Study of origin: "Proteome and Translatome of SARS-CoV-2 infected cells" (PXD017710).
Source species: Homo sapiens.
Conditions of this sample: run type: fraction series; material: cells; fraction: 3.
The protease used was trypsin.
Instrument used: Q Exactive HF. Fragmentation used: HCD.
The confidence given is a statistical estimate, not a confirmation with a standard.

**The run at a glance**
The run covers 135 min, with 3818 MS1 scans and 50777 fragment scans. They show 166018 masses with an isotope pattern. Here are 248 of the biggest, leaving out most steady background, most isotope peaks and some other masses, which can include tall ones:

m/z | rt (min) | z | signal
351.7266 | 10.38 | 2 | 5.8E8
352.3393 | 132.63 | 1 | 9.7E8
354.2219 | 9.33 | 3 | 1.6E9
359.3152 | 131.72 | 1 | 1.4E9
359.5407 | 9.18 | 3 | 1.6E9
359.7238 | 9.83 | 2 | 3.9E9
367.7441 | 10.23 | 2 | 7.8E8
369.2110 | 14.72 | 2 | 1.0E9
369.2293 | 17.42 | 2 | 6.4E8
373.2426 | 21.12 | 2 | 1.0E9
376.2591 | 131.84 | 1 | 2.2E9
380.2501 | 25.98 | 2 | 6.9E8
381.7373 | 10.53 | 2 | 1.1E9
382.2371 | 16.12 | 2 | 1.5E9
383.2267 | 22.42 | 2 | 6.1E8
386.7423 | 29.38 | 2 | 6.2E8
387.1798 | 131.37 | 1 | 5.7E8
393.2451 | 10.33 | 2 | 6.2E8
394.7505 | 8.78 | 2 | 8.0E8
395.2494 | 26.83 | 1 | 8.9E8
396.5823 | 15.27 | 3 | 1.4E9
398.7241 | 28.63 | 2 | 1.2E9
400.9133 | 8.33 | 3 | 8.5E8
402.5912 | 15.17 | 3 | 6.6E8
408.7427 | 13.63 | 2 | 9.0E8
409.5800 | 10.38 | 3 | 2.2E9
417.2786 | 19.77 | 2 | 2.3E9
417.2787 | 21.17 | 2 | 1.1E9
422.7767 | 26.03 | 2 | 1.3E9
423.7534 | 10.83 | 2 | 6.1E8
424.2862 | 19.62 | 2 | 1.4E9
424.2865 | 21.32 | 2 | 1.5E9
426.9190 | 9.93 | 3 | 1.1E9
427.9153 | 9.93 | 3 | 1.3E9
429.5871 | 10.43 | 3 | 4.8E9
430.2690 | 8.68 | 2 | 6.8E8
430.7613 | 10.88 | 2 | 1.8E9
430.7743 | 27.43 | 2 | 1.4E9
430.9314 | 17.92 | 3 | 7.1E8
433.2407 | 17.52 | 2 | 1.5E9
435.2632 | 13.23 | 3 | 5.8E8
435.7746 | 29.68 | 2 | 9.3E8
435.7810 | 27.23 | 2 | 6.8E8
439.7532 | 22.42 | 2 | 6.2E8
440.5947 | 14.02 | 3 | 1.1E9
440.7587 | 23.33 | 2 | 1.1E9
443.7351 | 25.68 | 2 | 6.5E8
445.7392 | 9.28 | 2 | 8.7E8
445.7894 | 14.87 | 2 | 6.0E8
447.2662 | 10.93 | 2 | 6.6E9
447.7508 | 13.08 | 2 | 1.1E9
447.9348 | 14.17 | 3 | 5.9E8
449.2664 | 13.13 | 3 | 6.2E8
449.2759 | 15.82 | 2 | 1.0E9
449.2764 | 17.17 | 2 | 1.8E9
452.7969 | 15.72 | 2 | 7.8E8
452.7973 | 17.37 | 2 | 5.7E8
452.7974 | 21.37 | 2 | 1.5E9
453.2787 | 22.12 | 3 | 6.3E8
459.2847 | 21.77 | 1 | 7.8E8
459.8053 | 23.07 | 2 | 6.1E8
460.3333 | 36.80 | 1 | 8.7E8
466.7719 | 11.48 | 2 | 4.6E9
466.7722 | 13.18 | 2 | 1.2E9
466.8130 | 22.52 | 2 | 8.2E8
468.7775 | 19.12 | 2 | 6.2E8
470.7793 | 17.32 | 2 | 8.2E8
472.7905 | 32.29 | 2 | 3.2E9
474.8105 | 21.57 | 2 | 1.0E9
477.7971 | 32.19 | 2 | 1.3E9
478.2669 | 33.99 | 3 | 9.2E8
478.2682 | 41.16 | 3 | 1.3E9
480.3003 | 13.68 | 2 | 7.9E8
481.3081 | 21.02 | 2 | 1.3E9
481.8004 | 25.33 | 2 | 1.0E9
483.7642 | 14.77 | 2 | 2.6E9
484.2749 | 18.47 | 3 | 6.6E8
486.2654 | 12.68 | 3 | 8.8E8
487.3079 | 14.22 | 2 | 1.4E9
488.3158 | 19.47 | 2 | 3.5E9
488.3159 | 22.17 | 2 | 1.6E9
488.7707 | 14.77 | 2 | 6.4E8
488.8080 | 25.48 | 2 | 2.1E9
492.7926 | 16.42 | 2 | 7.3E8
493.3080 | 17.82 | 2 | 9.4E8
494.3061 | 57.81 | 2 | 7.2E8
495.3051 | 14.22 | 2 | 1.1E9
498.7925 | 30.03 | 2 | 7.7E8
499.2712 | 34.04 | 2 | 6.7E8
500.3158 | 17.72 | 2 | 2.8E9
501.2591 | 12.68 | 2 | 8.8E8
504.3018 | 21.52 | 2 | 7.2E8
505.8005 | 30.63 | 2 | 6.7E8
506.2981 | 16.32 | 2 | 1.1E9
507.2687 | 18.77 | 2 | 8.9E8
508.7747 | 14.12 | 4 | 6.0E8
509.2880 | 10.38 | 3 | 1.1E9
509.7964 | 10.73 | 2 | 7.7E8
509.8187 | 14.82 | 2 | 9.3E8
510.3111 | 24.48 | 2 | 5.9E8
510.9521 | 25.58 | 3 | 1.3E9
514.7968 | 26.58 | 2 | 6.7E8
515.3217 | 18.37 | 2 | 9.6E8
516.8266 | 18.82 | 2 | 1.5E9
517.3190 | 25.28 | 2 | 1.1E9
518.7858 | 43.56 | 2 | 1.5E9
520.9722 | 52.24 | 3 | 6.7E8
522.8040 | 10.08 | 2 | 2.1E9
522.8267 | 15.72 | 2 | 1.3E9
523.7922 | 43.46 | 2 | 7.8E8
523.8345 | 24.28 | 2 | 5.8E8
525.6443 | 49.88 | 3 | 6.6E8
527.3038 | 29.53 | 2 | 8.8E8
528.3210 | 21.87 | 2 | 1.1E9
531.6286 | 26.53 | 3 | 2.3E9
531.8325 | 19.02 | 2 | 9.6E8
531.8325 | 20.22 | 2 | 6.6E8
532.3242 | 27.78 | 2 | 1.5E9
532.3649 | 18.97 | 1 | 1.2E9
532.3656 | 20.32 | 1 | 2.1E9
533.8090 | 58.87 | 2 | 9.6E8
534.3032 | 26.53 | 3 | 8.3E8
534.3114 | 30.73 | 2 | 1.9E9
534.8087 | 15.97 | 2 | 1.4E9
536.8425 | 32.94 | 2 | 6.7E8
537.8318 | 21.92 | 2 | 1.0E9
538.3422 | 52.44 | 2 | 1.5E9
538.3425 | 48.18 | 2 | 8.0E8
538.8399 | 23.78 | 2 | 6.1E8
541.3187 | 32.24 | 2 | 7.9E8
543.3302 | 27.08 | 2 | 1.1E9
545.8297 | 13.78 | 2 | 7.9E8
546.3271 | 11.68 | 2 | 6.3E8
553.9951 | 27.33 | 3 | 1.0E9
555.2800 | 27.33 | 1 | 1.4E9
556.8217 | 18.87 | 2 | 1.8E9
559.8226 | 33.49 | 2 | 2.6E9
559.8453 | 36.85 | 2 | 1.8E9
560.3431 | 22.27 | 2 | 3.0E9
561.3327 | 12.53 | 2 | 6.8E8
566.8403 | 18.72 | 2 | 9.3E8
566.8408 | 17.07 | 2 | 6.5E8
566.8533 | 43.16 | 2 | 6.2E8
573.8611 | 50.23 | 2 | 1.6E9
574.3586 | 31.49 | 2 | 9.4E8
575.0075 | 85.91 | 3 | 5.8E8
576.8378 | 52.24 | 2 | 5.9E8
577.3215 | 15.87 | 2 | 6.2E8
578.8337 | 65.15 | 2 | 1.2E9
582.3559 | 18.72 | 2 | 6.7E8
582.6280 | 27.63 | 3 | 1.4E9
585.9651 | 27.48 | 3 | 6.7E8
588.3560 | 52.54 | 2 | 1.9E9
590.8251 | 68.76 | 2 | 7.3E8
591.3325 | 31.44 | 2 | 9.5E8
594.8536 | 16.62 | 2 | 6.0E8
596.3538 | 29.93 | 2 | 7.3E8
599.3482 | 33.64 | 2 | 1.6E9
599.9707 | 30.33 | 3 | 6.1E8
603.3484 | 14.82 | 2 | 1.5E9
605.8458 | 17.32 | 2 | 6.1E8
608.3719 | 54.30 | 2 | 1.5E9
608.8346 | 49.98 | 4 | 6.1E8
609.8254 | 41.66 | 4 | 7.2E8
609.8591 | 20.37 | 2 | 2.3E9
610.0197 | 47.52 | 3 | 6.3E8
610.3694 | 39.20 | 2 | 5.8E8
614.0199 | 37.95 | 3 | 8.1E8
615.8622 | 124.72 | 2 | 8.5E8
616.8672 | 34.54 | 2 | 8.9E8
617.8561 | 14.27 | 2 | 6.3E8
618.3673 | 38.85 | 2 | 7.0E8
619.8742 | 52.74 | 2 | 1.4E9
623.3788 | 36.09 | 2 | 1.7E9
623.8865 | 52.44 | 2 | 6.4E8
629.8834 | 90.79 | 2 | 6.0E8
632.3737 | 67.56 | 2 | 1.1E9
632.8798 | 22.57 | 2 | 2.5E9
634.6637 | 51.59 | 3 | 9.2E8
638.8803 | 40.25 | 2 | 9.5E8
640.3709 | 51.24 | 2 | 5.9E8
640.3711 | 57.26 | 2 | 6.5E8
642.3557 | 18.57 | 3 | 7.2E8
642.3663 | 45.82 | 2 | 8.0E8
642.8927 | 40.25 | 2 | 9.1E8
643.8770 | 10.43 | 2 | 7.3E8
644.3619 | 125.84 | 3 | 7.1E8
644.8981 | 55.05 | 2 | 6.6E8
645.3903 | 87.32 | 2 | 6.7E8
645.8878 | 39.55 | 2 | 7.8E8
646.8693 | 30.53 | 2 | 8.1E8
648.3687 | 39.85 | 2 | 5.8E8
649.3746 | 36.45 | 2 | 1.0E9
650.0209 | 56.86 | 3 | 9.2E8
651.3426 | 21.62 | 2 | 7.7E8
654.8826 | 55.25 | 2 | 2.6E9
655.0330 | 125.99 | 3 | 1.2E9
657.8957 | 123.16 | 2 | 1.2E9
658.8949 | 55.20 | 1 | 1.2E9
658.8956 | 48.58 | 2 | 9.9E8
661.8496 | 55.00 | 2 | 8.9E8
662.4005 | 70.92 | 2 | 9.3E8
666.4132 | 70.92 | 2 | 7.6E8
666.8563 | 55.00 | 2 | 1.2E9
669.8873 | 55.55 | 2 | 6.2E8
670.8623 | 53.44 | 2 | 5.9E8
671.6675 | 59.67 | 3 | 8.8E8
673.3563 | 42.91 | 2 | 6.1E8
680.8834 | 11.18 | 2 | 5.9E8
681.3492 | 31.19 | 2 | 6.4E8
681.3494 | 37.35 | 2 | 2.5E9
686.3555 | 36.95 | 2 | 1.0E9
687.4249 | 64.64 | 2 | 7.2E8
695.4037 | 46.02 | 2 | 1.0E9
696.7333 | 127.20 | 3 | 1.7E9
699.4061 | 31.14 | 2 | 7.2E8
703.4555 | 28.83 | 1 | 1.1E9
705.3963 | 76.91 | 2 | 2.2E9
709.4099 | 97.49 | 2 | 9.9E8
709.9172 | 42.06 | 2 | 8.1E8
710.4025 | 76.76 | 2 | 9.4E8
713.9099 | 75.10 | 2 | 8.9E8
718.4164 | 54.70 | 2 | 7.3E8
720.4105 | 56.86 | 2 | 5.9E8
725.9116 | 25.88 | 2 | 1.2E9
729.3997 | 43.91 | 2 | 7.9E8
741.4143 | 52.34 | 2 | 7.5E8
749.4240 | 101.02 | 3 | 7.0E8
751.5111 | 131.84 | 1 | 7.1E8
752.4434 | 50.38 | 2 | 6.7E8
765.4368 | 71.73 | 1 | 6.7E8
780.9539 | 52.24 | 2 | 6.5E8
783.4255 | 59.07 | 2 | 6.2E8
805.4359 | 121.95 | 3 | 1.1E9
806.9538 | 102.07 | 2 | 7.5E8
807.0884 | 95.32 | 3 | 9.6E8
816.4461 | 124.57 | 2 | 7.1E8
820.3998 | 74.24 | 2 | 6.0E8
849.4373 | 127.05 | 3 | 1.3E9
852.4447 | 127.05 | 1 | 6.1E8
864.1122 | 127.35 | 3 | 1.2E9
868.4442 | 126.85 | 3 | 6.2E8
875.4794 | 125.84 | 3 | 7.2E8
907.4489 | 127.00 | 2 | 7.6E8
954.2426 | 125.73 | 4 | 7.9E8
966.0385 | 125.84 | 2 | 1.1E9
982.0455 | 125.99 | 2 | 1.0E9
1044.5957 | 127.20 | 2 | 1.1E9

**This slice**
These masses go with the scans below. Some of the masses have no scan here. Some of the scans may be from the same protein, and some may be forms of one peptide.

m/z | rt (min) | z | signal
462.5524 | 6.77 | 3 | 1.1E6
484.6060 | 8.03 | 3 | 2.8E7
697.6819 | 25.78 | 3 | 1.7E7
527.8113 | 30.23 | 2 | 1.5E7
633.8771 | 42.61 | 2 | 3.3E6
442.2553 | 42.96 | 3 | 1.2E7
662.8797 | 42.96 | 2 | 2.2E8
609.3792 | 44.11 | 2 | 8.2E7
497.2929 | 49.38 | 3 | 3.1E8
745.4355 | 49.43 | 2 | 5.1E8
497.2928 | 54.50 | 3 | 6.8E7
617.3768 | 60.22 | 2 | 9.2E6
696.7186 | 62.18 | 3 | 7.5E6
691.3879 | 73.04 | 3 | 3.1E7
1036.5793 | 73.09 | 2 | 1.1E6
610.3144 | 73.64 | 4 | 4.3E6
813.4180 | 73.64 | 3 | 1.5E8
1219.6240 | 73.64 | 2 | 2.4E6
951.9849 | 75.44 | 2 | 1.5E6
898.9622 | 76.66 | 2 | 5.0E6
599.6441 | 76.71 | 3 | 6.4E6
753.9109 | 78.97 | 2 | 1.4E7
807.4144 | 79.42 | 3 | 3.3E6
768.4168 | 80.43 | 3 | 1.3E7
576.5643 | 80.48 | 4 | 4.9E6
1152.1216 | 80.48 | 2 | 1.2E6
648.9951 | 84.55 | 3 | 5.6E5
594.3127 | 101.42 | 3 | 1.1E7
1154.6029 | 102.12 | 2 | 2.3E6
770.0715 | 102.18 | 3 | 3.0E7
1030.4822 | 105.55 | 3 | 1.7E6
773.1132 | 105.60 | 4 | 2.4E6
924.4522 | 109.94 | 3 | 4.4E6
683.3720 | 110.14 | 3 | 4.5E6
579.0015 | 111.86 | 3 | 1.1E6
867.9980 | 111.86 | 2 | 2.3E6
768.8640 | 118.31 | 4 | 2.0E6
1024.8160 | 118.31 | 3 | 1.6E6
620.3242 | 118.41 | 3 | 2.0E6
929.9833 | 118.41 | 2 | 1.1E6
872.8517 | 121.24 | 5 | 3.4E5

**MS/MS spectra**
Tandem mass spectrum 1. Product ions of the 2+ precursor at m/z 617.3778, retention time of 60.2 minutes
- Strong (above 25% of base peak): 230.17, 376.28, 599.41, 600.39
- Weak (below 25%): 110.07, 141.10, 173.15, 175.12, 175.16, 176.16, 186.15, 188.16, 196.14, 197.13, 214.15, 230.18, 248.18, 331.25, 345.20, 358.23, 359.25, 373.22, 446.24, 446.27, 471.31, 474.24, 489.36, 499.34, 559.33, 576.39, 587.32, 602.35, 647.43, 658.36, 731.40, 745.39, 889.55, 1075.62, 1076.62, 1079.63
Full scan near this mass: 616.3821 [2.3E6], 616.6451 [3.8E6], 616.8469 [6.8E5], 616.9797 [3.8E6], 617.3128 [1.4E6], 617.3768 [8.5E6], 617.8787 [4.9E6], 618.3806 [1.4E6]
Fragment ions:
  376.28 y1
  489.36 y2
  576.39 y3
  647.43 y4
  889.55 y6
  345.20 b1
  474.24 b2
  587.32 b3
  658.36 b4
  745.39 b5
  359.25 y1-NH3
  446.24 a2
  559.33 a3
  230.17 intact tag
Call: [TMT6plex]-DELASLK[TMT6plex]
Reliability: very high
Other candidates: nothing close

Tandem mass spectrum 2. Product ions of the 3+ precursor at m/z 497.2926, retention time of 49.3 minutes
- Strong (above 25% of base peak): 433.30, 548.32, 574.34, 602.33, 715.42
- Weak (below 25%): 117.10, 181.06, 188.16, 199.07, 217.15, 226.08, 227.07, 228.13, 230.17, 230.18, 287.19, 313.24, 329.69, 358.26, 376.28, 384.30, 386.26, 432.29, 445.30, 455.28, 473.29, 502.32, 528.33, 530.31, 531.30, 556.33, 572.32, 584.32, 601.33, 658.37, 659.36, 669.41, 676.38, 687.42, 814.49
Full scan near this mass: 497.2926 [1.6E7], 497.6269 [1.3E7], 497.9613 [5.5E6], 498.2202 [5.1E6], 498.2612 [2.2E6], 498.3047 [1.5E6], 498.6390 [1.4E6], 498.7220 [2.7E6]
Fragment ions:
  376.28 y1
  433.30 y2
  217.15 y2++
  548.32 y3
  287.19 b1
  358.26 y1-H2O
  530.31 y3-H2O
  531.30 y3-NH3
  230.17 intact tag
Call: [TMT6plex]-GRGSAQRDGK[TMT6plex]
Reliability: low
Other candidates: nothing close

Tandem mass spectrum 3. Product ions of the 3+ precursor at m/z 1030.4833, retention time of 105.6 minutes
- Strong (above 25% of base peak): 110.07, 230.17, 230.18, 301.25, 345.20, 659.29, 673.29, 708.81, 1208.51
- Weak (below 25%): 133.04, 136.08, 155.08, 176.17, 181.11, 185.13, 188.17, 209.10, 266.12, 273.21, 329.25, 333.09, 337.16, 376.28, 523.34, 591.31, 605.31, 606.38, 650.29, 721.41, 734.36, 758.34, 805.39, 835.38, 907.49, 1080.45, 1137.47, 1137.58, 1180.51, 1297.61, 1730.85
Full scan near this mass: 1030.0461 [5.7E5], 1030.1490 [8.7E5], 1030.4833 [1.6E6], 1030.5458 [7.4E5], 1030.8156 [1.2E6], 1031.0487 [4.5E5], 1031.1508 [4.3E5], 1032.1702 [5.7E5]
Fragment ions:
  376.28 y1
  523.34 y2
  345.20 b1
  605.31 b3
  734.36 b4
  805.39 b5
  1080.45 b7
  1137.47 b8
  1208.51 b9
  673.29 b10++
  708.81 b11++
  758.34 b12++
  606.38 y3-CH4SO
  721.41 y4-CH4SO
  907.49 y5-CH4SO
  1137.58 y7-CH4SO
  1297.61 y8-CH4SO
  1180.51 a9
  181.11 int. AH-CO
  209.10 int. AH
  266.12 int. GAH
  333.09 int. C[Carbamidomethyl]DG
  337.16 int. GAHA
  110.07 immonium H
  133.04 immonium C(cam)
  136.08 immonium Y
  230.17 intact tag
Call: [TMT6plex]-DPYEAC[Carbamidomethyl]DGAHAVVIC[Carbamidomethyl]TEWDM[Oxidation]FK[TMT6plex] with an M+1 precursor
Reliability: very high
Other candidates: nothing close

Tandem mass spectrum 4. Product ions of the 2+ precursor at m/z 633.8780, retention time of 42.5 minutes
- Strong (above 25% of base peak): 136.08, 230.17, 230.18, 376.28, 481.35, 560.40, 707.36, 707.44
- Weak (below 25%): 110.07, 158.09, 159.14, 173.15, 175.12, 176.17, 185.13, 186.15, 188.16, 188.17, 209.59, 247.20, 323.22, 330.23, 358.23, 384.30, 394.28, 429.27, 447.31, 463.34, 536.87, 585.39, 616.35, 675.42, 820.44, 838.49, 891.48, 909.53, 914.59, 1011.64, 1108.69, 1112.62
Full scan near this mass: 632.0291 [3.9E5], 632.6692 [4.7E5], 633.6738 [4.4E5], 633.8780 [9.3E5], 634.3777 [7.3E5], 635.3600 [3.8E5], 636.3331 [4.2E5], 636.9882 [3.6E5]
Fragment ions:
  376.28 y1
  447.31 y2
  560.40 y3
  675.42 y4
  838.49 y5
  909.53 y6
  358.23 b1
  429.27 b2
  707.36 b4
  820.44 b5
  891.48 b6
  330.23 a1
  136.08 immonium Y
  230.17 intact tag
Call: [TMT6plex]-QAYDLAK[TMT6plex]
Reliability: very high
Other candidates: nothing close

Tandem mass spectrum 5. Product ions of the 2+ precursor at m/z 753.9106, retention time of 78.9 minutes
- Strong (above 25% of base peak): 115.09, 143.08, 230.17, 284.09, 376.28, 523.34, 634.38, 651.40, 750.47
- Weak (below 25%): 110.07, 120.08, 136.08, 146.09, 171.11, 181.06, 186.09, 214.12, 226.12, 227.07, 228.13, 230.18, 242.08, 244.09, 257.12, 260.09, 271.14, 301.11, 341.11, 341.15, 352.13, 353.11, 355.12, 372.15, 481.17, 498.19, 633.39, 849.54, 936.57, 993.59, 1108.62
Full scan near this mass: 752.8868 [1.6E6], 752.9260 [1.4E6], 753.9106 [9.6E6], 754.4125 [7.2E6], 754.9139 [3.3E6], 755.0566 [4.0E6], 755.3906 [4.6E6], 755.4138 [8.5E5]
Fragment ions: no assignments
Call: none found

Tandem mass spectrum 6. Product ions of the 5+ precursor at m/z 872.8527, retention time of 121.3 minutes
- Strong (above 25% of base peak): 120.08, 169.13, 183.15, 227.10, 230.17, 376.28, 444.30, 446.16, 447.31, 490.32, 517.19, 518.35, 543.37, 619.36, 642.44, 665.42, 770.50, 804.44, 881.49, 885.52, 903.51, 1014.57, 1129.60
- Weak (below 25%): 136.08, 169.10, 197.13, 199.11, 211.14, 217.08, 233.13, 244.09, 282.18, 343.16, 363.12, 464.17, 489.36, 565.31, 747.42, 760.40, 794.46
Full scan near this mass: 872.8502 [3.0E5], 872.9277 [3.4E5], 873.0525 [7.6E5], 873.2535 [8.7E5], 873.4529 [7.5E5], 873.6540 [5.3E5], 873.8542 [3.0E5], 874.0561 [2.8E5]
Fragment ions:
  376.28 y1
  490.32 y2
  619.36 y3
  747.42 y5
  804.44 y6
  903.51 y7
  1129.60 y9
  565.31 y9++
  444.30 b2
  543.37 b3
  642.44 b4
  770.50 b5
  885.52 b6
  1014.57 b7
  169.10 int. PA
  169.13 int. PV-CO
  183.15 int. PL-CO
  197.13 int. PV
  199.11 int. TP
  211.14 int. PL
  217.08 int. DT
  227.10 int. EP
  244.09 int. QD
  282.18 int. PLA
  343.16 int. VQD
  120.08 immonium F
  136.08 immonium Y
  230.17 intact tag
Call: [TMT6plex]-TLVVQDEPVGGDTPASFTPYSTATGQTPLAPEVGGAENK[TMT6plex]
Reliability: high
Other candidates: nothing close

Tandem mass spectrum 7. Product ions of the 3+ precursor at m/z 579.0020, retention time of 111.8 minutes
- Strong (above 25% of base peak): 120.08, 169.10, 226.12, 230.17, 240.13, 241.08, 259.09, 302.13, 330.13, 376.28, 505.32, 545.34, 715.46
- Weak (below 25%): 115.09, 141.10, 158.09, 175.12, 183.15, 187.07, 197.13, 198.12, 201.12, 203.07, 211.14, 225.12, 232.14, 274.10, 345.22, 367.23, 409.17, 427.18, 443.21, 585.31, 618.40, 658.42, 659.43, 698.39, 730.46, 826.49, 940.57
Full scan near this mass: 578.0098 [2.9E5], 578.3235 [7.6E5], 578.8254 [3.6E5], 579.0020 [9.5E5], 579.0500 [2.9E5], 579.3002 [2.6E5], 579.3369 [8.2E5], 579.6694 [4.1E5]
Fragment ions:
  376.28 y1
  505.32 y2
  618.40 y3
  715.46 y4
  940.57 y6
  259.09 b2
  330.13 b3
  443.21 b4
  826.49 y5-NH3
  241.08 b2-H2O
  302.13 a3
  141.10 int. PA-CO
  169.10 int. PA
  183.15 int. LP-CO
  187.07 int. DA
  198.12 int. PQ-CO
  211.14 int. LP
  226.12 int. PQ
  240.13 int. PAA
  230.17 intact tag
Call: [Acetyl]-TDALLPAAPQPLEK[TMT6plex]
Reliability: very high
Other candidates: nothing close

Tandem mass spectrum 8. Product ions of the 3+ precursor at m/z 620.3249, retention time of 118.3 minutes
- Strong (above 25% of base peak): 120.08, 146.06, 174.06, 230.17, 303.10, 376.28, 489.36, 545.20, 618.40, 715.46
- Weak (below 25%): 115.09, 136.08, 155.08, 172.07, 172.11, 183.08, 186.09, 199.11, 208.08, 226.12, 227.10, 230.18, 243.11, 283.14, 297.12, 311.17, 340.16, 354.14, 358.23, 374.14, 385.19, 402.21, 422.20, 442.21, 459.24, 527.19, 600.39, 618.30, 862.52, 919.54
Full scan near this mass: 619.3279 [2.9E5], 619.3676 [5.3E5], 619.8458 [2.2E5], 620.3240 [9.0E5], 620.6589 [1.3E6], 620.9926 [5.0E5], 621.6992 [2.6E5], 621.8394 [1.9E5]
Fragment ions:
  376.28 y1
  489.36 y2
  618.40 y3
  715.46 y4
  358.23 y4++
  862.52 y5
  919.54 y6
  174.06 b1
  303.10 b2
  374.14 b3
  545.20 b5
  600.39 y3-H2O
  527.19 b5-H2O
  146.06 a1
  155.08 int. GP
  172.07 int. NG
  186.09 int. AN
  199.11 int. PE-CO
  226.12 int. PQ
  227.10 int. PE
  243.11 int. ANG
  283.14 int. GPQ
  340.16 int. GPQG
  120.08 immonium F
  230.17 intact tag
Call: [Acetyl]-MEANGLGPQGFPELK[TMT6plex]
Reliability: very high
Other candidates: nothing close

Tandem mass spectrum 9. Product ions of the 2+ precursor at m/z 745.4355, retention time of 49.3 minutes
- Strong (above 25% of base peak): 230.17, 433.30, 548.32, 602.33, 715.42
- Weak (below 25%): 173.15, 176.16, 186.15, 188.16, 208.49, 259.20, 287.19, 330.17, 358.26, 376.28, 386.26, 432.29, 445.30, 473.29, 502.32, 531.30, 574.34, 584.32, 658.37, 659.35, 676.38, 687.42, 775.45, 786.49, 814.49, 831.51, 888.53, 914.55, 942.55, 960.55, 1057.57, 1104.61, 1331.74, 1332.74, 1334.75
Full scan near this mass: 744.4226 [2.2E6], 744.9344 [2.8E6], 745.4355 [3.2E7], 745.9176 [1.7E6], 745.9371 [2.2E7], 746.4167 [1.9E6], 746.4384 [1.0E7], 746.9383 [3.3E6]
Fragment ions:
  376.28 y1
  433.30 y2
  548.32 y3
  602.33 y9++
  287.19 b1
  942.55 b7
  1057.57 b8
  358.26 y1-H2O
  531.30 y3-NH3
  259.20 a1
  914.55 a7
  230.17 intact tag
Call: [TMT6plex]-GRGSAQRDGK[TMT6plex]
Reliability: low
Other candidates: [TMT6plex]-GRGSARQDGK[TMT6plex], very low
The order of two neighbouring residues is in doubt.

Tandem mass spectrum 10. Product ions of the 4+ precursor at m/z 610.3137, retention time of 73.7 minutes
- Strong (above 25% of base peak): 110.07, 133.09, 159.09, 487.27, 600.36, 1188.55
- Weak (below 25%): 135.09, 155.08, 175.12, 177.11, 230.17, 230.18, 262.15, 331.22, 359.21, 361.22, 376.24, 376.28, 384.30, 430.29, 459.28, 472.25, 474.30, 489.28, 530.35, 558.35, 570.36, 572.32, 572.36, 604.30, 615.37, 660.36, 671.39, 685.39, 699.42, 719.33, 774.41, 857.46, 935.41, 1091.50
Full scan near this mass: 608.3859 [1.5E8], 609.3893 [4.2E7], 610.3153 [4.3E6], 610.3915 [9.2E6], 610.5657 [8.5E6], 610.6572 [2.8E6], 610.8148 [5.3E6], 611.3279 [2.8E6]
Fragment ions:
  175.12 y1
  262.15 y2
  361.22 y3
  489.28 y4
  604.30 y5
  719.33 y6
  935.41 y8
  1091.50 y10
  1188.55 y11
  359.21 b1
  487.27 b2
  600.36 b3
  699.42 b4
  472.25 y4-NH3
  331.22 a1
  459.28 a2
  572.36 a3
  155.08 int. PG
  110.07 immonium H
  230.17 intact tag
Call: [TMT6plex]-EQIVVDLSHPGVSEDDQVSR
Reliability: very high
Other candidates: nothing close

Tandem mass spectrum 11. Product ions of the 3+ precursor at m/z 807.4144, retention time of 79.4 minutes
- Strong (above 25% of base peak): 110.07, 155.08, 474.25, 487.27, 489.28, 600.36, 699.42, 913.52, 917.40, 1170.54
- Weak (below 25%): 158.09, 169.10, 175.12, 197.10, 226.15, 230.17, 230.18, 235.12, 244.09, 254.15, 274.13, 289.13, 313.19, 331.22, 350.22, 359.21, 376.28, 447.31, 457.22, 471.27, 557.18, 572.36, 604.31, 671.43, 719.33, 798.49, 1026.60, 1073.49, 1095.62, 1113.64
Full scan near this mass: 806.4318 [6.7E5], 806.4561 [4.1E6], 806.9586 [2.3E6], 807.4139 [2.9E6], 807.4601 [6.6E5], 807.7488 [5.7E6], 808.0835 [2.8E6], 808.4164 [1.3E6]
Compared with scan 10, the neutral mass is about 18.00 Da lighter. Shared peaks include scan 10's b1, b2, b3, b4, y1, y4, y5 and y6. Moved by the same mass: scan 10's y8 to 917.40, y10 to 1073.49, y11 to 1170.54.
Fragment ions:
  175.12 y1
  489.28 y4
  604.31 y5
  719.33 y6
  917.40 y8
  1073.49 y10
  1170.54 y11
  359.21 b1
  487.27 b2
  600.36 b3
  699.42 b4
  798.49 b5
  913.52 b6
  1026.60 b7
  1113.64 b8
  158.09 y1-NH3
  471.27 y4-H2O
  1095.62 b8-H2O
  331.22 a1
  572.36 a3
  671.43 a4
  155.08 int. PG
  169.10 int. VS[Dehydrated]
  235.12 int. HP
  244.09 int. DQ
  254.15 int. PGV
  110.07 immonium H
  230.17 intact tag
Call: [TMT6plex]-EQIVVDLSHPGVS[Dehydrated]EDDQVSR
Reliability: moderate
Other candidates: [TMT6plex]-EQIVVDLSHPGVSE[Dehydrated]DDQVSR, very low
Too few site-determining ions to place the modification firmly.

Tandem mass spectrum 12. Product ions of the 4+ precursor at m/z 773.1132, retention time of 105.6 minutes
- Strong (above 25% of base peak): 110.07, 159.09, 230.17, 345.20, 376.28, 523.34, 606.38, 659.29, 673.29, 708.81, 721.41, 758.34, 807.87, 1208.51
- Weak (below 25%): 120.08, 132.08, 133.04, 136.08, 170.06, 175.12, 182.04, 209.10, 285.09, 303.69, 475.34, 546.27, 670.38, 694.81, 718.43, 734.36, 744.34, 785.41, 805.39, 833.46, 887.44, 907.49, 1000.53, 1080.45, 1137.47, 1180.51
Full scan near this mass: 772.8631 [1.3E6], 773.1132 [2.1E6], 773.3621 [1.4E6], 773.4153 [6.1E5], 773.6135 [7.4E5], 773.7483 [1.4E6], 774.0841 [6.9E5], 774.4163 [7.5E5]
Fragment ions:
  376.28 y1
  523.34 y2
  670.38 y3
  785.41 y4
  345.20 b1
  734.36 b4
  805.39 b5
  1080.45 b7
  1137.47 b8
  1208.51 b9
  673.29 b10++
  708.81 b11++
  758.34 b12++
  807.87 b13++
  606.38 y3-CH4SO
  721.41 y4-CH4SO
  907.49 y5-CH4SO
  1180.51 a9
  209.10 int. AH
  110.07 immonium H
  120.08 immonium F
  133.04 immonium C(cam)
  136.08 immonium Y
  159.09 immonium W
  230.17 intact tag
Call: [TMT6plex]-DPYEAC[Carbamidomethyl]DGAHAVVIC[Carbamidomethyl]TEWDM[Oxidation]FK[TMT6plex] with an M+1 precursor
Reliability: very high
Other candidates: nothing close

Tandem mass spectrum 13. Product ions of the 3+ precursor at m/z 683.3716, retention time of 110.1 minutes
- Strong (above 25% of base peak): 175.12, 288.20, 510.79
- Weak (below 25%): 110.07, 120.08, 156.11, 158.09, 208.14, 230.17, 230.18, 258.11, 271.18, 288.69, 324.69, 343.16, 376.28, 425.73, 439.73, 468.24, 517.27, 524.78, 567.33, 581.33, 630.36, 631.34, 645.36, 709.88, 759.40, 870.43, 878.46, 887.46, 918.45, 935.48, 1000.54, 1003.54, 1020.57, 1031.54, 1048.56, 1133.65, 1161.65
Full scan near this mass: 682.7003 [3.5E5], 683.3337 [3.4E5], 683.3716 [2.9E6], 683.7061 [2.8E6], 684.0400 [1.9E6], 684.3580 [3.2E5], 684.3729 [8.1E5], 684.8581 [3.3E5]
Fragment ions:
  175.12 y1
  288.20 y2
  517.27 y4
  630.36 y5
  759.40 y6
  887.46 y7
  1000.54 y8
  324.69 b3++
  878.46 b5
  439.73 b5++
  935.48 b6
  468.24 b6++
  1048.56 b7
  524.78 b7++
  1161.65 b8
  581.33 b8++
  645.36 b9++
  709.88 b10++
  158.09 y1-NH3
  271.18 y2-NH3
  870.43 y7-NH3
  631.34 b3-NH3
  918.45 b6-NH3
  1031.54 b7-NH3
  1020.57 a7
  1133.65 a8
  258.11 int. QE
  343.16 int. IND
  120.08 immonium F
  230.17 intact tag
Call: [TMT6plex]-FRDTEGLIQEINDLR
Reliability: very high
Other candidates: nothing close

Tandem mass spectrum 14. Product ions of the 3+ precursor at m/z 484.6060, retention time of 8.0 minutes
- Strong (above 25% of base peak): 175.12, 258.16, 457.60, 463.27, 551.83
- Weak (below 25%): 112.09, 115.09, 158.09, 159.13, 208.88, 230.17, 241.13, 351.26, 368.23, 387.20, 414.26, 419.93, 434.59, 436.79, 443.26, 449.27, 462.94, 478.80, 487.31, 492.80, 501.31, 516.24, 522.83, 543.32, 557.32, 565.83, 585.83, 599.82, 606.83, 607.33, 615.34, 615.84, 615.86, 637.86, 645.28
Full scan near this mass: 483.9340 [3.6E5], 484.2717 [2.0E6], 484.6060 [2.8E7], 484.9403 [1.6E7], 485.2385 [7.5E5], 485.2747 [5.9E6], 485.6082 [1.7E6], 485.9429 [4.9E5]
Fragment ions:
  175.12 y1
  436.79 b3++
  501.31 b4++
  565.83 b5++
  158.09 y1-NH3
  258.16 y2-CH4SO
  387.20 y3-CH4SO
  516.24 y4-CH4SO
  645.28 y5-CH4SO
  492.80 b4-NH3++
  557.32 b5-NH3++
  463.27 precursor-CH4SO+++
  112.09 immonium R-NH3
  230.17 intact tag
Call: [TMT6plex]-K[TMT6plex]REEEM[Oxidation]R
Reliability: moderate
Other candidates: nothing close

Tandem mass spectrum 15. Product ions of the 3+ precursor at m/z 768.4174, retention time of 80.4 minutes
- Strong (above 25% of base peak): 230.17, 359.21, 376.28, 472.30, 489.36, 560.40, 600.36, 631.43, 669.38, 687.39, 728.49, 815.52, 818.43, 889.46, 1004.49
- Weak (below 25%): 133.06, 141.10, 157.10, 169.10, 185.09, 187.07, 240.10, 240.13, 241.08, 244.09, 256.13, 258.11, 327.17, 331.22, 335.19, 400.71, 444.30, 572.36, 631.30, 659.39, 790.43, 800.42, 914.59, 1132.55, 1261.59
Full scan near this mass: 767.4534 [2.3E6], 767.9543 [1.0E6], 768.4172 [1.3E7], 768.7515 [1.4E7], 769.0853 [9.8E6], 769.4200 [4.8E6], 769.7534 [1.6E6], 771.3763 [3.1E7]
Fragment ions:
  376.28 y1
  489.36 y2
  560.40 y3
  631.43 y4
  728.49 y5
  815.52 y6
  914.59 y7
  359.21 b1
  472.30 b2
  600.36 b3
  687.39 b4
  818.43 b5
  889.46 b6
  1004.49 b7
  1132.55 b8
  1261.59 b9
  669.38 b4-H2O
  800.42 b5-H2O
  331.22 a1
  444.30 a2
  572.36 a3
  659.39 a4
  790.43 a5
  141.10 int. PA-CO
  157.10 int. SP-CO
  169.10 int. PA
  185.09 int. SP
  187.07 int. AD
  240.10 int. QE-H2O
  240.13 int. PAA
  244.09 int. DQ
  256.13 int. SPA
  258.11 int. QE
  327.17 int. SPAA
  230.17 intact tag
Call: [TMT6plex]-ELQSMADQEQVSPAAIK[TMT6plex]
Reliability: very high
Other candidates: nothing close

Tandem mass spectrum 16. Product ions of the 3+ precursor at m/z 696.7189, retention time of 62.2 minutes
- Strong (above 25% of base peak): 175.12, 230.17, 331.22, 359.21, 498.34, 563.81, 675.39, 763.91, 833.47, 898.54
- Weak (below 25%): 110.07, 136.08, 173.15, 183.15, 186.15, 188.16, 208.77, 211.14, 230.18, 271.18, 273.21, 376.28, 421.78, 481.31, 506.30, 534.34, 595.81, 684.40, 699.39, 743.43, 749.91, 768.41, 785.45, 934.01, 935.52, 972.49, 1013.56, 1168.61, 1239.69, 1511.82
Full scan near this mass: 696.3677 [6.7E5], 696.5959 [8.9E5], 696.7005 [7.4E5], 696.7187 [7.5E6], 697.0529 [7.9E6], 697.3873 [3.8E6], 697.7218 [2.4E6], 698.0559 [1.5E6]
Fragment ions:
  175.12 y1
  498.34 y4
  684.40 y6
  785.45 y7
  898.54 y8
  1013.56 y9
  743.43 y11++
  359.21 b1
  595.81 b6++
  271.18 y2-NH3
  481.31 y4-NH3
  1239.69 b7-CH4SO
  331.22 a1
  675.39 precursor-CH4SO+++
  183.15 int. PL-CO
  211.14 int. PL
  230.17 intact tag
Call: [TMT6plex]-EPM[Oxidation]K[TMT6plex]DDITGEPLIR
Reliability: very high
Other candidates: nothing close

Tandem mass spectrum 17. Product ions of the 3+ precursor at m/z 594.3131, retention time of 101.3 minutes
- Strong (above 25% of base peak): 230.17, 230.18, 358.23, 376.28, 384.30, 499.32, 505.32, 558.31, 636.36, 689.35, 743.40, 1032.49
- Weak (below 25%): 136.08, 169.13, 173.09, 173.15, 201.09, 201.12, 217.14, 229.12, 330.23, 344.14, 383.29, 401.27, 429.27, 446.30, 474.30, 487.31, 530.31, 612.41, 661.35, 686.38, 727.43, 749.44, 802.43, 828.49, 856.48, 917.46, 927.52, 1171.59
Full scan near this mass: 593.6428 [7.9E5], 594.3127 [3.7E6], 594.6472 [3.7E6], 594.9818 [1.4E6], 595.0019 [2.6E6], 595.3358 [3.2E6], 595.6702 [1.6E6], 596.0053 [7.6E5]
Fragment ions:
  376.28 y1
  505.32 y2
  636.36 y3
  749.44 y4
  358.23 b1
  429.27 b2
  558.31 b3
  689.35 b4
  802.43 b5
  917.46 b6
  1032.49 b7
  487.31 y2-H2O
  330.23 a1
  401.27 a2
  530.31 a3
  661.35 a4
  173.09 int. AE-CO
  201.09 int. AE
  201.12 int. LD-CO
  229.12 int. LD
  344.14 int. LDD
  230.17 intact tag
Call: [TMT6plex]-QAEMLDDLMEK[TMT6plex]
Reliability: very high
Other candidates: nothing close

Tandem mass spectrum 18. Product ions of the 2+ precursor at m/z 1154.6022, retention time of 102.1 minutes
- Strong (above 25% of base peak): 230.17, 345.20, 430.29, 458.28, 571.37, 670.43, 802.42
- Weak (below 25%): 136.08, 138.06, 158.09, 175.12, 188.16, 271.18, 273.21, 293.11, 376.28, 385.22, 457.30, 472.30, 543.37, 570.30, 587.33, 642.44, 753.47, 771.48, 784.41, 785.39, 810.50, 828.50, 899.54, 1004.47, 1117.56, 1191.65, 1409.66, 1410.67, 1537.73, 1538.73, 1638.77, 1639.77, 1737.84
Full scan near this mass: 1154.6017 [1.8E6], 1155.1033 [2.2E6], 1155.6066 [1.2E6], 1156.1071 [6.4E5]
Fragment ions:
  175.12 y1
  587.33 y7
  802.42 y9
  1004.47 y11
  1117.56 y12
  1409.66 y14
  1537.73 y16
  1638.77 y17
  1737.84 y18
  345.20 b1
  458.28 b2
  571.37 b3
  670.43 b4
  771.48 b5
  828.50 b6
  899.54 b7
  1191.65 b9
  158.09 y1-NH3
  271.18 y2-NH3
  385.22 y4-NH3
  570.30 y7-NH3
  784.41 y9-H2O
  785.39 y9-NH3
  753.47 b5-H2O
  810.50 b6-H2O
  430.29 a2
  543.37 a3
  642.44 a4
  293.11 int. YE
  136.08 immonium Y
  230.17 intact tag
  1410.67 y14 13C
  1538.73 y16 13C
  1639.77 y17 13C
Call: [TMT6plex]-DLLVTGAYEISDQSGGAGGLR
Reliability: very high
Other candidates: nothing close

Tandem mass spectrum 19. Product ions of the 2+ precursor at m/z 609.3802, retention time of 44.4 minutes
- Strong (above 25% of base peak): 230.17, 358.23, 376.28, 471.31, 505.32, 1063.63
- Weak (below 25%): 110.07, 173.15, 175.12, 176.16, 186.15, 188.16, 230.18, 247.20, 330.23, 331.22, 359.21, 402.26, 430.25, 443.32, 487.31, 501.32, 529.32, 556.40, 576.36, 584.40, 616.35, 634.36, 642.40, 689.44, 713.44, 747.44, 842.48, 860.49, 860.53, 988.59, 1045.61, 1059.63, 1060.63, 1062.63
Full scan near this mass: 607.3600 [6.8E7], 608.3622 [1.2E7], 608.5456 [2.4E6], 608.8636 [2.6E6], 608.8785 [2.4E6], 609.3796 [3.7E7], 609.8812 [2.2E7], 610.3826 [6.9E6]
Fragment ions:
  376.28 y1
  505.32 y2
  576.36 y3
  689.44 y4
  359.21 b1
  430.25 b2
  529.32 b3
  642.40 b4
  713.44 b5
  842.48 b6
  487.31 y2-H2O
  331.22 a1
  402.26 a2
  501.32 a3
  230.17 intact tag
Call: [TMT6plex]-EAVLAEK[TMT6plex]
Reliability: very high
Other candidates: nothing close

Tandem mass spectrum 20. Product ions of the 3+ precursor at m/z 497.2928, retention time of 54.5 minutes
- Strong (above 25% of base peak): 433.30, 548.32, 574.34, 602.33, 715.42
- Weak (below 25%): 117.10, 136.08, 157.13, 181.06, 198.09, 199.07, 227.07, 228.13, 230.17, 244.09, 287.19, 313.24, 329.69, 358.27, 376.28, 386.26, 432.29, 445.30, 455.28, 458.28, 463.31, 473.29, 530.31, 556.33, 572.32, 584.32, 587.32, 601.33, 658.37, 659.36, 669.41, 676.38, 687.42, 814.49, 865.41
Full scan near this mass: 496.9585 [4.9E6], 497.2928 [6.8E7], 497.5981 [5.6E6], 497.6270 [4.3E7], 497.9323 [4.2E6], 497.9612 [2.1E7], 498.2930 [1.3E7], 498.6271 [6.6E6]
Fragment ions:
  376.28 y1
  433.30 y2
  548.32 y3
  287.19 b1
  358.27 y1-H2O
  530.31 y3-H2O
  230.17 intact tag
Call: [TMT6plex]-GRGSAQRDGK[TMT6plex]
Reliability: moderate
Other candidates: nothing close

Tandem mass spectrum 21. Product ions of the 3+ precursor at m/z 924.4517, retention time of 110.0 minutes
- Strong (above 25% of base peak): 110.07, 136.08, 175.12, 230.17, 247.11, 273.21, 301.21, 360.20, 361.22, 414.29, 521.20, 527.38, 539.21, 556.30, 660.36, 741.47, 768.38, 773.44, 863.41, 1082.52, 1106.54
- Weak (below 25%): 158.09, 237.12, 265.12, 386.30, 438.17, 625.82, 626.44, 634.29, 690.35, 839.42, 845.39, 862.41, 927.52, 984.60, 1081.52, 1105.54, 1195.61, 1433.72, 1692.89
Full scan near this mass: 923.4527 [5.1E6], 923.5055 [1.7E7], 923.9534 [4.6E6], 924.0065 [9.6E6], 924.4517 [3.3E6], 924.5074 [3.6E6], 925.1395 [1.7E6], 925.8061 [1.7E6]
Fragment ions:
  175.12 y1
  360.20 y3
  845.39 y7
  414.29 b2
  660.36 b4
  773.44 b5
  927.52 b7
  625.82 b10++
  690.35 b11++
  158.09 y1-NH3
  386.30 a2
  110.07 immonium H
  136.08 immonium Y
  230.17 intact tag
Call: [TMT6plex]-LAMDLPGHADEVYAVDWSPDGQR
Reliability: high
Other candidates: nothing close
Likely co-fragmented peptide: [TMT6plex]-AILVDLEPGTMDSVR (2+), giving y3 361.22, b3 527.38, b4 626.44, b5 741.47, y8 862.41

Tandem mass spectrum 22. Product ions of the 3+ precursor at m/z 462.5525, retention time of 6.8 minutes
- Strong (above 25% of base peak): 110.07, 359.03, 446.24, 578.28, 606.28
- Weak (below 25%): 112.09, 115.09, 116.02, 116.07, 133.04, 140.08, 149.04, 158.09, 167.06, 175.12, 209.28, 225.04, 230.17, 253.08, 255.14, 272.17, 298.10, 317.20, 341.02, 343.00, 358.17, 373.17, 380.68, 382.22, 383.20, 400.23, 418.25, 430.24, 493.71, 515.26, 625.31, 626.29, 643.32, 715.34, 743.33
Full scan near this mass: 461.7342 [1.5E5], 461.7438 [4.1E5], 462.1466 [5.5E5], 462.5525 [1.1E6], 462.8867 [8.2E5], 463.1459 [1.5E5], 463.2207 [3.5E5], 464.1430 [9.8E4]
Fragment ions:
  175.12 y1
  272.17 y2
  400.23 y3
  515.26 y4
  643.32 y5
  317.20 b1
  446.24 b2
  606.28 b3
  743.33 b4
  493.71 b6++
  158.09 y1-NH3
  255.14 y2-NH3
  382.22 y3-H2O
  383.20 y3-NH3
  625.31 y5-H2O
  626.29 y5-NH3
  418.25 a2
  578.28 a3
  715.34 a4
  298.10 int. C[Carbamidomethyl]H
  110.07 immonium H
  112.09 immonium R-NH3
  133.04 immonium C(cam)
  230.17 intact tag
Call: [TMT6plex]-SEC[Carbamidomethyl]HQDQPR
Reliability: very high
Other candidates: nothing close

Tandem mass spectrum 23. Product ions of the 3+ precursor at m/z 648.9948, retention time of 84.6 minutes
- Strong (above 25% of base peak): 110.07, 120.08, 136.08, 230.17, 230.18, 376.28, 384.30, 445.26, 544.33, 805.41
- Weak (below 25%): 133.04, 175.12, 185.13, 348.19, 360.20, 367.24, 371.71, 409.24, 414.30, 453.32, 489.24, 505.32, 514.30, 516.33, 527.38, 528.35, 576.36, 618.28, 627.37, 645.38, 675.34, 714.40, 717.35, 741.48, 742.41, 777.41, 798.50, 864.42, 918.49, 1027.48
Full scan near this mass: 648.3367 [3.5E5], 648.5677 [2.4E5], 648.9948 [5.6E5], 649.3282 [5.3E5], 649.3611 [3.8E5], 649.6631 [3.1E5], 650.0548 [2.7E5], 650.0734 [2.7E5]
Fragment ions:
  175.12 y1
  360.20 y3
  489.24 y4
  618.28 y5
  717.35 y6
  864.42 y7
  1027.48 y8
  445.26 b3
  544.33 b4
  645.38 b5
  805.41 b6
  918.49 b7
  627.37 b5-H2O
  516.33 a4
  777.41 a6
  120.08 immonium F
  133.04 immonium C(cam)
  136.08 immonium Y
  230.17 intact tag
Call: [TMT6plex]-ASGVTC[Carbamidomethyl]LYFVEEGQR
Reliability: very high
Other candidates: nothing close

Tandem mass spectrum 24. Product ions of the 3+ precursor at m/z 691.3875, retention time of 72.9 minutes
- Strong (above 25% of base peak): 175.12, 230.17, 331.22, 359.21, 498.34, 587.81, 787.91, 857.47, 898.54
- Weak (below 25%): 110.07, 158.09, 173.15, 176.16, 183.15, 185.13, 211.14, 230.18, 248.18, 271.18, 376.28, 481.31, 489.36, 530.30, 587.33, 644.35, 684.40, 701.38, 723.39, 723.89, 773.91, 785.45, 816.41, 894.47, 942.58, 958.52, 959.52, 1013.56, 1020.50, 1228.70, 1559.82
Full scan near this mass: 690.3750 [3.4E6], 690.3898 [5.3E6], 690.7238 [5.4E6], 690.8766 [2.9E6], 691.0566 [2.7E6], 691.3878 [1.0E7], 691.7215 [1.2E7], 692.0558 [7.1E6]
Compared with scan 16, the neutral mass is about 15.99 Da lighter. Recurring here: scan 16's b1, y1, y4, y6, y7, y8 and y9. Shifted by that mass, divided by the ion's charge: that scan's b6++ to 587.81.
Fragment ions:
  175.12 y1
  498.34 y4
  684.40 y6
  785.45 y7
  898.54 y8
  1013.56 y9
  857.47 y13++
  359.21 b1
  530.30 b5++
  587.81 b6++
  644.35 b7++
  723.39 b9++
  787.91 b10++
  158.09 y1-NH3
  271.18 y2-NH3
  481.31 y4-NH3
  331.22 a1
  183.15 int. PL-CO
  211.14 int. PL
  701.38 int. PMK[TMT6plex]D
  816.41 int. PMK[TMT6plex]DD
  230.17 intact tag
Call: [TMT6plex]-EPMK[TMT6plex]DDITGEPLIR
Reliability: very high
Other candidates: nothing close

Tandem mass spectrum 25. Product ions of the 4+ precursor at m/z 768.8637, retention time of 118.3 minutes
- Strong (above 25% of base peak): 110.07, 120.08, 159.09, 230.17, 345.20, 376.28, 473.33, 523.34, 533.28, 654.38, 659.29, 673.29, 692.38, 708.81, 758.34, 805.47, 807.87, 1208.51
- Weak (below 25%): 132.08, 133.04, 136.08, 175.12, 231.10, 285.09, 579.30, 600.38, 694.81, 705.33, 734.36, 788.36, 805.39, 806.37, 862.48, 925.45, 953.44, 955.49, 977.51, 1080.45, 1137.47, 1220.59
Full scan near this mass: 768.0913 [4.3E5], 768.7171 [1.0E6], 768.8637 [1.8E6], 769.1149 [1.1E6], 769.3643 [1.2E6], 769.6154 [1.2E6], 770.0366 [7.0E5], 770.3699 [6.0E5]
Fragment ions:
  376.28 y1
  523.34 y2
  654.38 y3
  955.49 y5
  345.20 b1
  734.36 b4
  805.39 b5
  1080.45 b7
  1137.47 b8
  1208.51 b9
  673.29 b10++
  708.81 b11++
  758.34 b12++
  807.87 b13++
  231.10 int. TE
  110.07 immonium H
  120.08 immonium F
  133.04 immonium C(cam)
  136.08 immonium Y
  159.09 immonium W
  230.17 intact tag
Call: [TMT6plex]-DPYEAC[Carbamidomethyl]DGAHAVVIC[Carbamidomethyl]TEWDMFK[TMT6plex]
Reliability: very high
Other candidates: nothing close

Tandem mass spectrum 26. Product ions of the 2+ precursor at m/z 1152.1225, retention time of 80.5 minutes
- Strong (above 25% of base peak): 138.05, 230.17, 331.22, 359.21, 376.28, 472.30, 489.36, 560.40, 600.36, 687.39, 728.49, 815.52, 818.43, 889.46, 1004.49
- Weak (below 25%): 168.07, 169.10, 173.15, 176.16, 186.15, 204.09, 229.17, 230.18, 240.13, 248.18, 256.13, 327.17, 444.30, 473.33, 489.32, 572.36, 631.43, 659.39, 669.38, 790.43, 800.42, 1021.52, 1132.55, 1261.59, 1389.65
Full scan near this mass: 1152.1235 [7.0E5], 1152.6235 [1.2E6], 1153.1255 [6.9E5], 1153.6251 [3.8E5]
The same neutral mass as scan 15, at another charge and at about the same time. Shared peaks include scan 15's b8, b9, y1, y2, y3, y4, y5 and y6.
Fragment ions:
  376.28 y1
  489.36 y2
  560.40 y3
  631.43 y4
  728.49 y5
  815.52 y6
  359.21 b1
  472.30 b2
  600.36 b3
  687.39 b4
  818.43 b5
  889.46 b6
  1004.49 b7
  1132.55 b8
  1261.59 b9
  1389.65 b10
  669.38 b4-H2O
  800.42 b5-H2O
  331.22 a1
  444.30 a2
  572.36 a3
  659.39 a4
  790.43 a5
  169.10 int. PA
  240.13 int. PAA
  256.13 int. SPA
  327.17 int. SPAA
  230.17 intact tag
Call: [TMT6plex]-ELQSMADQEQVSPAAIK[TMT6plex]
Reliability: very high
Other candidates: nothing close

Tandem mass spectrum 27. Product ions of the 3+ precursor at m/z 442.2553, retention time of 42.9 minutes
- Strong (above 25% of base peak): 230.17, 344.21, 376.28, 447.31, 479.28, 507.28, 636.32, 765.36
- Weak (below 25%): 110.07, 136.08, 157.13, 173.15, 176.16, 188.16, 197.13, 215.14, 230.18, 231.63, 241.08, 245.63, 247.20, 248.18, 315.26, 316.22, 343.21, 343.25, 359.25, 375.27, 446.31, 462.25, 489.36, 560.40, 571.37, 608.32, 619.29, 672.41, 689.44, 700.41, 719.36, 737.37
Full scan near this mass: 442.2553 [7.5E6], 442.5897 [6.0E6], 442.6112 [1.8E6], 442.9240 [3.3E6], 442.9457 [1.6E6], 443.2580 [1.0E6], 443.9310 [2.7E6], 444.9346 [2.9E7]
Fragment ions:
  376.28 y1
  447.31 y2
  560.40 y3
  689.44 y4
  344.21 b1
  507.28 b2
  636.32 b3
  765.36 b4
  359.25 y1-NH3
  672.41 y4-NH3
  619.29 b3-NH3
  316.22 a1
  479.28 a2
  608.32 a3
  737.37 a4
  136.08 immonium Y
  230.17 intact tag
Call: [TMT6plex]-NYEEIAK[TMT6plex]
Reliability: very high
Other candidates: nothing close

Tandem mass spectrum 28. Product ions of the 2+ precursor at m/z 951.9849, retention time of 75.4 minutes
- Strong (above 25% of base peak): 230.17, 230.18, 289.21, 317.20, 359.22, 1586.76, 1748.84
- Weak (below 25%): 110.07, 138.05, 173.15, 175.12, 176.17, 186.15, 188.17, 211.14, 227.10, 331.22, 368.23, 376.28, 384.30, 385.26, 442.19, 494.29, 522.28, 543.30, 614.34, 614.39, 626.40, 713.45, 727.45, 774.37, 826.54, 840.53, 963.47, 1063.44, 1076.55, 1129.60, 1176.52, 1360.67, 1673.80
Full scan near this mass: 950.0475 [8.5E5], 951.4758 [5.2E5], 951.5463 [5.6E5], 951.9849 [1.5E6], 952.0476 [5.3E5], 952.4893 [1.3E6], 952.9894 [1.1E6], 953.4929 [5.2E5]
Fragment ions:
  175.12 y1
  385.26 y3
  626.40 y5
  727.45 y6
  840.53 y7
  1129.60 y9
  1360.67 y11
  1586.76 y13
  317.20 b1
  543.30 b3
  614.34 b4
  774.37 b5
  1063.44 b7
  1176.52 b8
  368.23 y3-NH3
  289.21 a1
  230.17 intact tag
Call: [TMT6plex]-SPEAC[Carbamidomethyl]C[Carbamidomethyl]ELTLQPLR
Reliability: very high
Other candidates: nothing close

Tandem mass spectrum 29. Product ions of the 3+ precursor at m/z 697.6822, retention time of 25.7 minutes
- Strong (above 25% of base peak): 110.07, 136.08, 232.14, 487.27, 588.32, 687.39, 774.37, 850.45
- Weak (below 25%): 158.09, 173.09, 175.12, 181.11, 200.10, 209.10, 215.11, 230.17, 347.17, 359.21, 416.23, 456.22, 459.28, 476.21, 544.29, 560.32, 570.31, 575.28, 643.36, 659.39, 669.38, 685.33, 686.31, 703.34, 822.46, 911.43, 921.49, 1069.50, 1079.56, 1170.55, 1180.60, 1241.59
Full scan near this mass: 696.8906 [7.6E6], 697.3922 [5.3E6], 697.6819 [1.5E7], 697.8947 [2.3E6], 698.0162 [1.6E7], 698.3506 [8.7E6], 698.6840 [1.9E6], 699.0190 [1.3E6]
Fragment ions:
  175.12 y1
  232.14 y2
  347.17 y3
  476.21 y4
  575.28 y5
  703.34 y6
  774.37 y7
  911.43 y8
  456.22 y8++
  1069.50 y10
  1170.55 y11
  1241.59 y12
  359.21 b1
  416.23 b2
  487.27 b3
  588.32 b4
  687.39 b5
  850.45 b6
  921.49 b7
  1079.56 b9
  1180.60 b10
  158.09 y1-NH3
  215.11 y2-NH3
  685.33 y6-H2O
  686.31 y6-NH3
  570.31 b4-H2O
  669.38 b5-H2O
  459.28 a3
  560.32 a4
  659.39 a5
  822.46 a6
  173.09 int. AT
  181.11 int. HA-CO
  200.10 int. AQ
  209.10 int. HA
  110.07 immonium H
  136.08 immonium Y
  230.17 intact tag
Call: [TMT6plex]-EGATVYATGTHAQVEDGR
Reliability: very high
Other candidates: nothing close

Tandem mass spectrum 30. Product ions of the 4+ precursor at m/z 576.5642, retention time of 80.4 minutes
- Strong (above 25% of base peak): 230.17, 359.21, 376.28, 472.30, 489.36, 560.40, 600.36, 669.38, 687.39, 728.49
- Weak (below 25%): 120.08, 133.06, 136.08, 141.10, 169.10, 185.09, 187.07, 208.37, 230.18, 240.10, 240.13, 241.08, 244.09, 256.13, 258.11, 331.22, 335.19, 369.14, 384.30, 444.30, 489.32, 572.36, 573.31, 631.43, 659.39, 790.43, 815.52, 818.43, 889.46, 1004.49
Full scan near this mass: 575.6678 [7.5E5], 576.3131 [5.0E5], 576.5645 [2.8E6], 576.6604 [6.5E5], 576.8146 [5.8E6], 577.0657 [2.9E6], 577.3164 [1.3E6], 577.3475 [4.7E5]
Same neutral mass as scan 15, in a different charge state and at about the same time. The peaks in common include scan 15's b6, b7, y1, y2, y3, y4, y5 and y6.
Fragment ions:
  376.28 y1
  489.36 y2
  560.40 y3
  631.43 y4
  728.49 y5
  815.52 y6
  359.21 b1
  472.30 b2
  600.36 b3
  687.39 b4
  818.43 b5
  889.46 b6
  1004.49 b7
  669.38 b4-H2O
  331.22 a1
  444.30 a2
  572.36 a3
  659.39 a4
  790.43 a5
  141.10 int. PA-CO
  169.10 int. PA
  185.09 int. SP
  187.07 int. AD
  240.10 int. QE-H2O
  240.13 int. PAA
  244.09 int. DQ
  256.13 int. SPA
  258.11 int. QE
  230.17 intact tag
Call: [TMT6plex]-ELQSMADQEQVSPAAIK[TMT6plex]
Reliability: very high
Other candidates: nothing close

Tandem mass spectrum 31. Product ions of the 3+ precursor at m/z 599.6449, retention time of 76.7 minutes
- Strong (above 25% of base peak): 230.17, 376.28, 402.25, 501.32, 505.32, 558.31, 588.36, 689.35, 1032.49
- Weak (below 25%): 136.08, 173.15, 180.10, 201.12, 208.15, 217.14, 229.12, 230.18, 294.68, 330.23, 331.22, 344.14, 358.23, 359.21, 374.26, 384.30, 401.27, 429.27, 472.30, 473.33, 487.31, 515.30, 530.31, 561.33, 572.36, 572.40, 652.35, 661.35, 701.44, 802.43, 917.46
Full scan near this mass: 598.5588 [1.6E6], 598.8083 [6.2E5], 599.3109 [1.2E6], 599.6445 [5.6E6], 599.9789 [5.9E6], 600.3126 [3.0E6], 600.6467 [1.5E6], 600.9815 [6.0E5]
Compared with scan 17, the neutral mass is about 16.00 Da heavier. Shared peaks include scan 17's b2, b3, b4, b5, b6, b7, y1 and y2. Moved by the same mass: scan 17's y3 to 652.35.
Fragment ions:
  376.28 y1
  505.32 y2
  652.35 y3
  358.23 b1
  429.27 b2
  558.31 b3
  689.35 b4
  802.43 b5
  917.46 b6
  1032.49 b7
  487.31 y2-H2O
  588.36 y3-CH4SO
  701.44 y4-CH4SO
  330.23 a1
  401.27 a2
  530.31 a3
  661.35 a4
  201.12 int. LD-CO
  229.12 int. LD
  344.14 int. LDD
  230.17 intact tag
Call: [TMT6plex]-QAEMLDDLM[Oxidation]EK[TMT6plex]
Reliability: very high
Other candidates: nothing close

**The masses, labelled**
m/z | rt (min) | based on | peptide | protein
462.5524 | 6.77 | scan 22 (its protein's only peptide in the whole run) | [TMT6plex]-SEC[Carbamidomethyl]HQDQPR | BLTP3B (rests on one peptide)
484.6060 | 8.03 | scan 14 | [TMT6plex]-K[TMT6plex]REEEM[Oxidation]R (uncertain) | TMED10, if the peptide is right
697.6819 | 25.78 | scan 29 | [TMT6plex]-EGATVYATGTHAQVEDGR | PYCR1
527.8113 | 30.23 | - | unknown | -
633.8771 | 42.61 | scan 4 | [TMT6plex]-QAYDLAK[TMT6plex] | PDS5B
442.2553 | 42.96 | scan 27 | [TMT6plex]-NYEEIAK[TMT6plex] | TMED10
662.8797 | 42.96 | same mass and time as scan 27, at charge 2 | [TMT6plex]-NYEEIAK[TMT6plex] | TMED10
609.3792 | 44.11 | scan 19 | [TMT6plex]-EAVLAEK[TMT6plex] | TSR1
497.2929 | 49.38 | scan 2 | [TMT6plex]-GRGSAQRDGK[TMT6plex] (uncertain) | TSR1, if the peptide is right
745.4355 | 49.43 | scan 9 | [TMT6plex]-GRGSAQRDGK[TMT6plex] (only a guess) | TSR1, if the peptide is right
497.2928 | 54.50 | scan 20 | [TMT6plex]-GRGSAQRDGK[TMT6plex] (uncertain) | TSR1, if the peptide is right
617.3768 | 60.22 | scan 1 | [TMT6plex]-DELASLK[TMT6plex] | PPFIBP1
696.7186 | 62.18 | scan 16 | [TMT6plex]-EPM[Oxidation]K[TMT6plex]DDITGEPLIR | AK2
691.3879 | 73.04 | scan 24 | [TMT6plex]-EPMK[TMT6plex]DDITGEPLIR | AK2
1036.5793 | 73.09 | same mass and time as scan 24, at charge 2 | [TMT6plex]-EPMK[TMT6plex]DDITGEPLIR | AK2
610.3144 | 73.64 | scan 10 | [TMT6plex]-EQIVVDLSHPGVSEDDQVSR | UGDH
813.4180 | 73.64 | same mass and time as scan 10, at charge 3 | [TMT6plex]-EQIVVDLSHPGVSEDDQVSR | UGDH
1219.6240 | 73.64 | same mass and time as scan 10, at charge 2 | [TMT6plex]-EQIVVDLSHPGVSEDDQVSR | UGDH
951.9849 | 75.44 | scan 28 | [TMT6plex]-SPEAC[Carbamidomethyl]C[Carbamidomethyl]ELTLQPLR | UROD
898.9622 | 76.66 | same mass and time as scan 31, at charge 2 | [TMT6plex]-QAEMLDDLM[Oxidation]EK[TMT6plex] | AK2
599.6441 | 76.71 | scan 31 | [TMT6plex]-QAEMLDDLM[Oxidation]EK[TMT6plex] | AK2
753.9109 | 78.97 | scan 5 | unknown | -
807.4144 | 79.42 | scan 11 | [TMT6plex]-EQIVVDLSHPGVS[Dehydrated]EDDQVSR (site uncertain) | UGDH
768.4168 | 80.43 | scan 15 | [TMT6plex]-ELQSMADQEQVSPAAIK[TMT6plex] | PYCR1
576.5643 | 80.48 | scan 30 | [TMT6plex]-ELQSMADQEQVSPAAIK[TMT6plex] | PYCR1
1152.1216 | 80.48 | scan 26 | [TMT6plex]-ELQSMADQEQVSPAAIK[TMT6plex] | PYCR1
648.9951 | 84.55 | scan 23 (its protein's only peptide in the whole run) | [TMT6plex]-ASGVTC[Carbamidomethyl]LYFVEEGQR | TRMT2A (rests on one peptide)
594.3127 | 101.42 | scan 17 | [TMT6plex]-QAEMLDDLMEK[TMT6plex] | AK2
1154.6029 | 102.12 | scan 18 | [TMT6plex]-DLLVTGAYEISDQSGGAGGLR | TMED10
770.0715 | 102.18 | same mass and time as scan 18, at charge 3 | [TMT6plex]-DLLVTGAYEISDQSGGAGGLR | TMED10
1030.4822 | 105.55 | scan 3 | [TMT6plex]-DPYEAC[Carbamidomethyl]DGAHAVVIC[Carbamidomethyl]TEWDM[Oxidation]FK[TMT6plex] with an M+1 precursor | UGDH
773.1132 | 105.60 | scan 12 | [TMT6plex]-DPYEAC[Carbamidomethyl]DGAHAVVIC[Carbamidomethyl]TEWDM[Oxidation]FK[TMT6plex] with an M+1 precursor | UGDH
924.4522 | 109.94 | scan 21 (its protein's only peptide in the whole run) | [TMT6plex]-LAMDLPGHADEVYAVDWSPDGQR | NLE1 (rests on one peptide)
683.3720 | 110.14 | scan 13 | [TMT6plex]-FRDTEGLIQEINDLR | PPFIBP1
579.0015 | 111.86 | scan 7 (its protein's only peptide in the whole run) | [Acetyl]-TDALLPAAPQPLEK[TMT6plex] | RHPN2 (rests on one peptide)
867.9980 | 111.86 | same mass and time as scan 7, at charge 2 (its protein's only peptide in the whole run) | [Acetyl]-TDALLPAAPQPLEK[TMT6plex] | RHPN2 (rests on one peptide)
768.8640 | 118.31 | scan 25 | [TMT6plex]-DPYEAC[Carbamidomethyl]DGAHAVVIC[Carbamidomethyl]TEWDMFK[TMT6plex] | UGDH
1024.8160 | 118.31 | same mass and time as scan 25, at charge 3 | [TMT6plex]-DPYEAC[Carbamidomethyl]DGAHAVVIC[Carbamidomethyl]TEWDMFK[TMT6plex] | UGDH
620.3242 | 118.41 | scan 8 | [Acetyl]-MEANGLGPQGFPELK[TMT6plex] | UROD
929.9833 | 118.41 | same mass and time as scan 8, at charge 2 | [Acetyl]-MEANGLGPQGFPELK[TMT6plex] | UROD
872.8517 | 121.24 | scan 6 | [TMT6plex]-TLVVQDEPVGGDTPASFTPYSTATGQTPLAPEVGGAENK[TMT6plex] | KDM3B

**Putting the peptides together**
- Scans 1 and 13: 2 peptides of Liprin-beta-1 (PPFIBP1, Q86W92). These scans cover residues 197-211 and 264-270 of its 1011 residues.
- Scans 3, 10, 11, 12 and 25: 2 peptides of UDP-glucose 6-dehydrogenase (UGDH, O60701). These scans cover residues 374-393 and 400-421 of its 494 residues.
- Scans 8 and 28: 2 peptides of Uroporphyrinogen decarboxylase (UROD, P06132). These scans cover residues 1-15 and 61-74 of its 367 residues.
- Scans 15, 26, 29 and 30: 2 peptides of Pyrroline-5-carboxylate reductase 1, mitochondrial (PYCR1, P32322). These scans cover residues 130-147 and 267-283 of its 319 residues.
- Scans 16, 17, 24 and 31: 2 peptides of Adenylate kinase 2, mitochondrial (AK2, P54819). These scans cover residues 107-117 and 161-174 of its 239 residues.
- Scans 18 and 27: 2 peptides of Transmembrane emp24 domain-containing protein 10 (TMED10, P49755). These scans cover residues 51-71 and 134-140 of its 219 residues. Scan 14 may belong here too.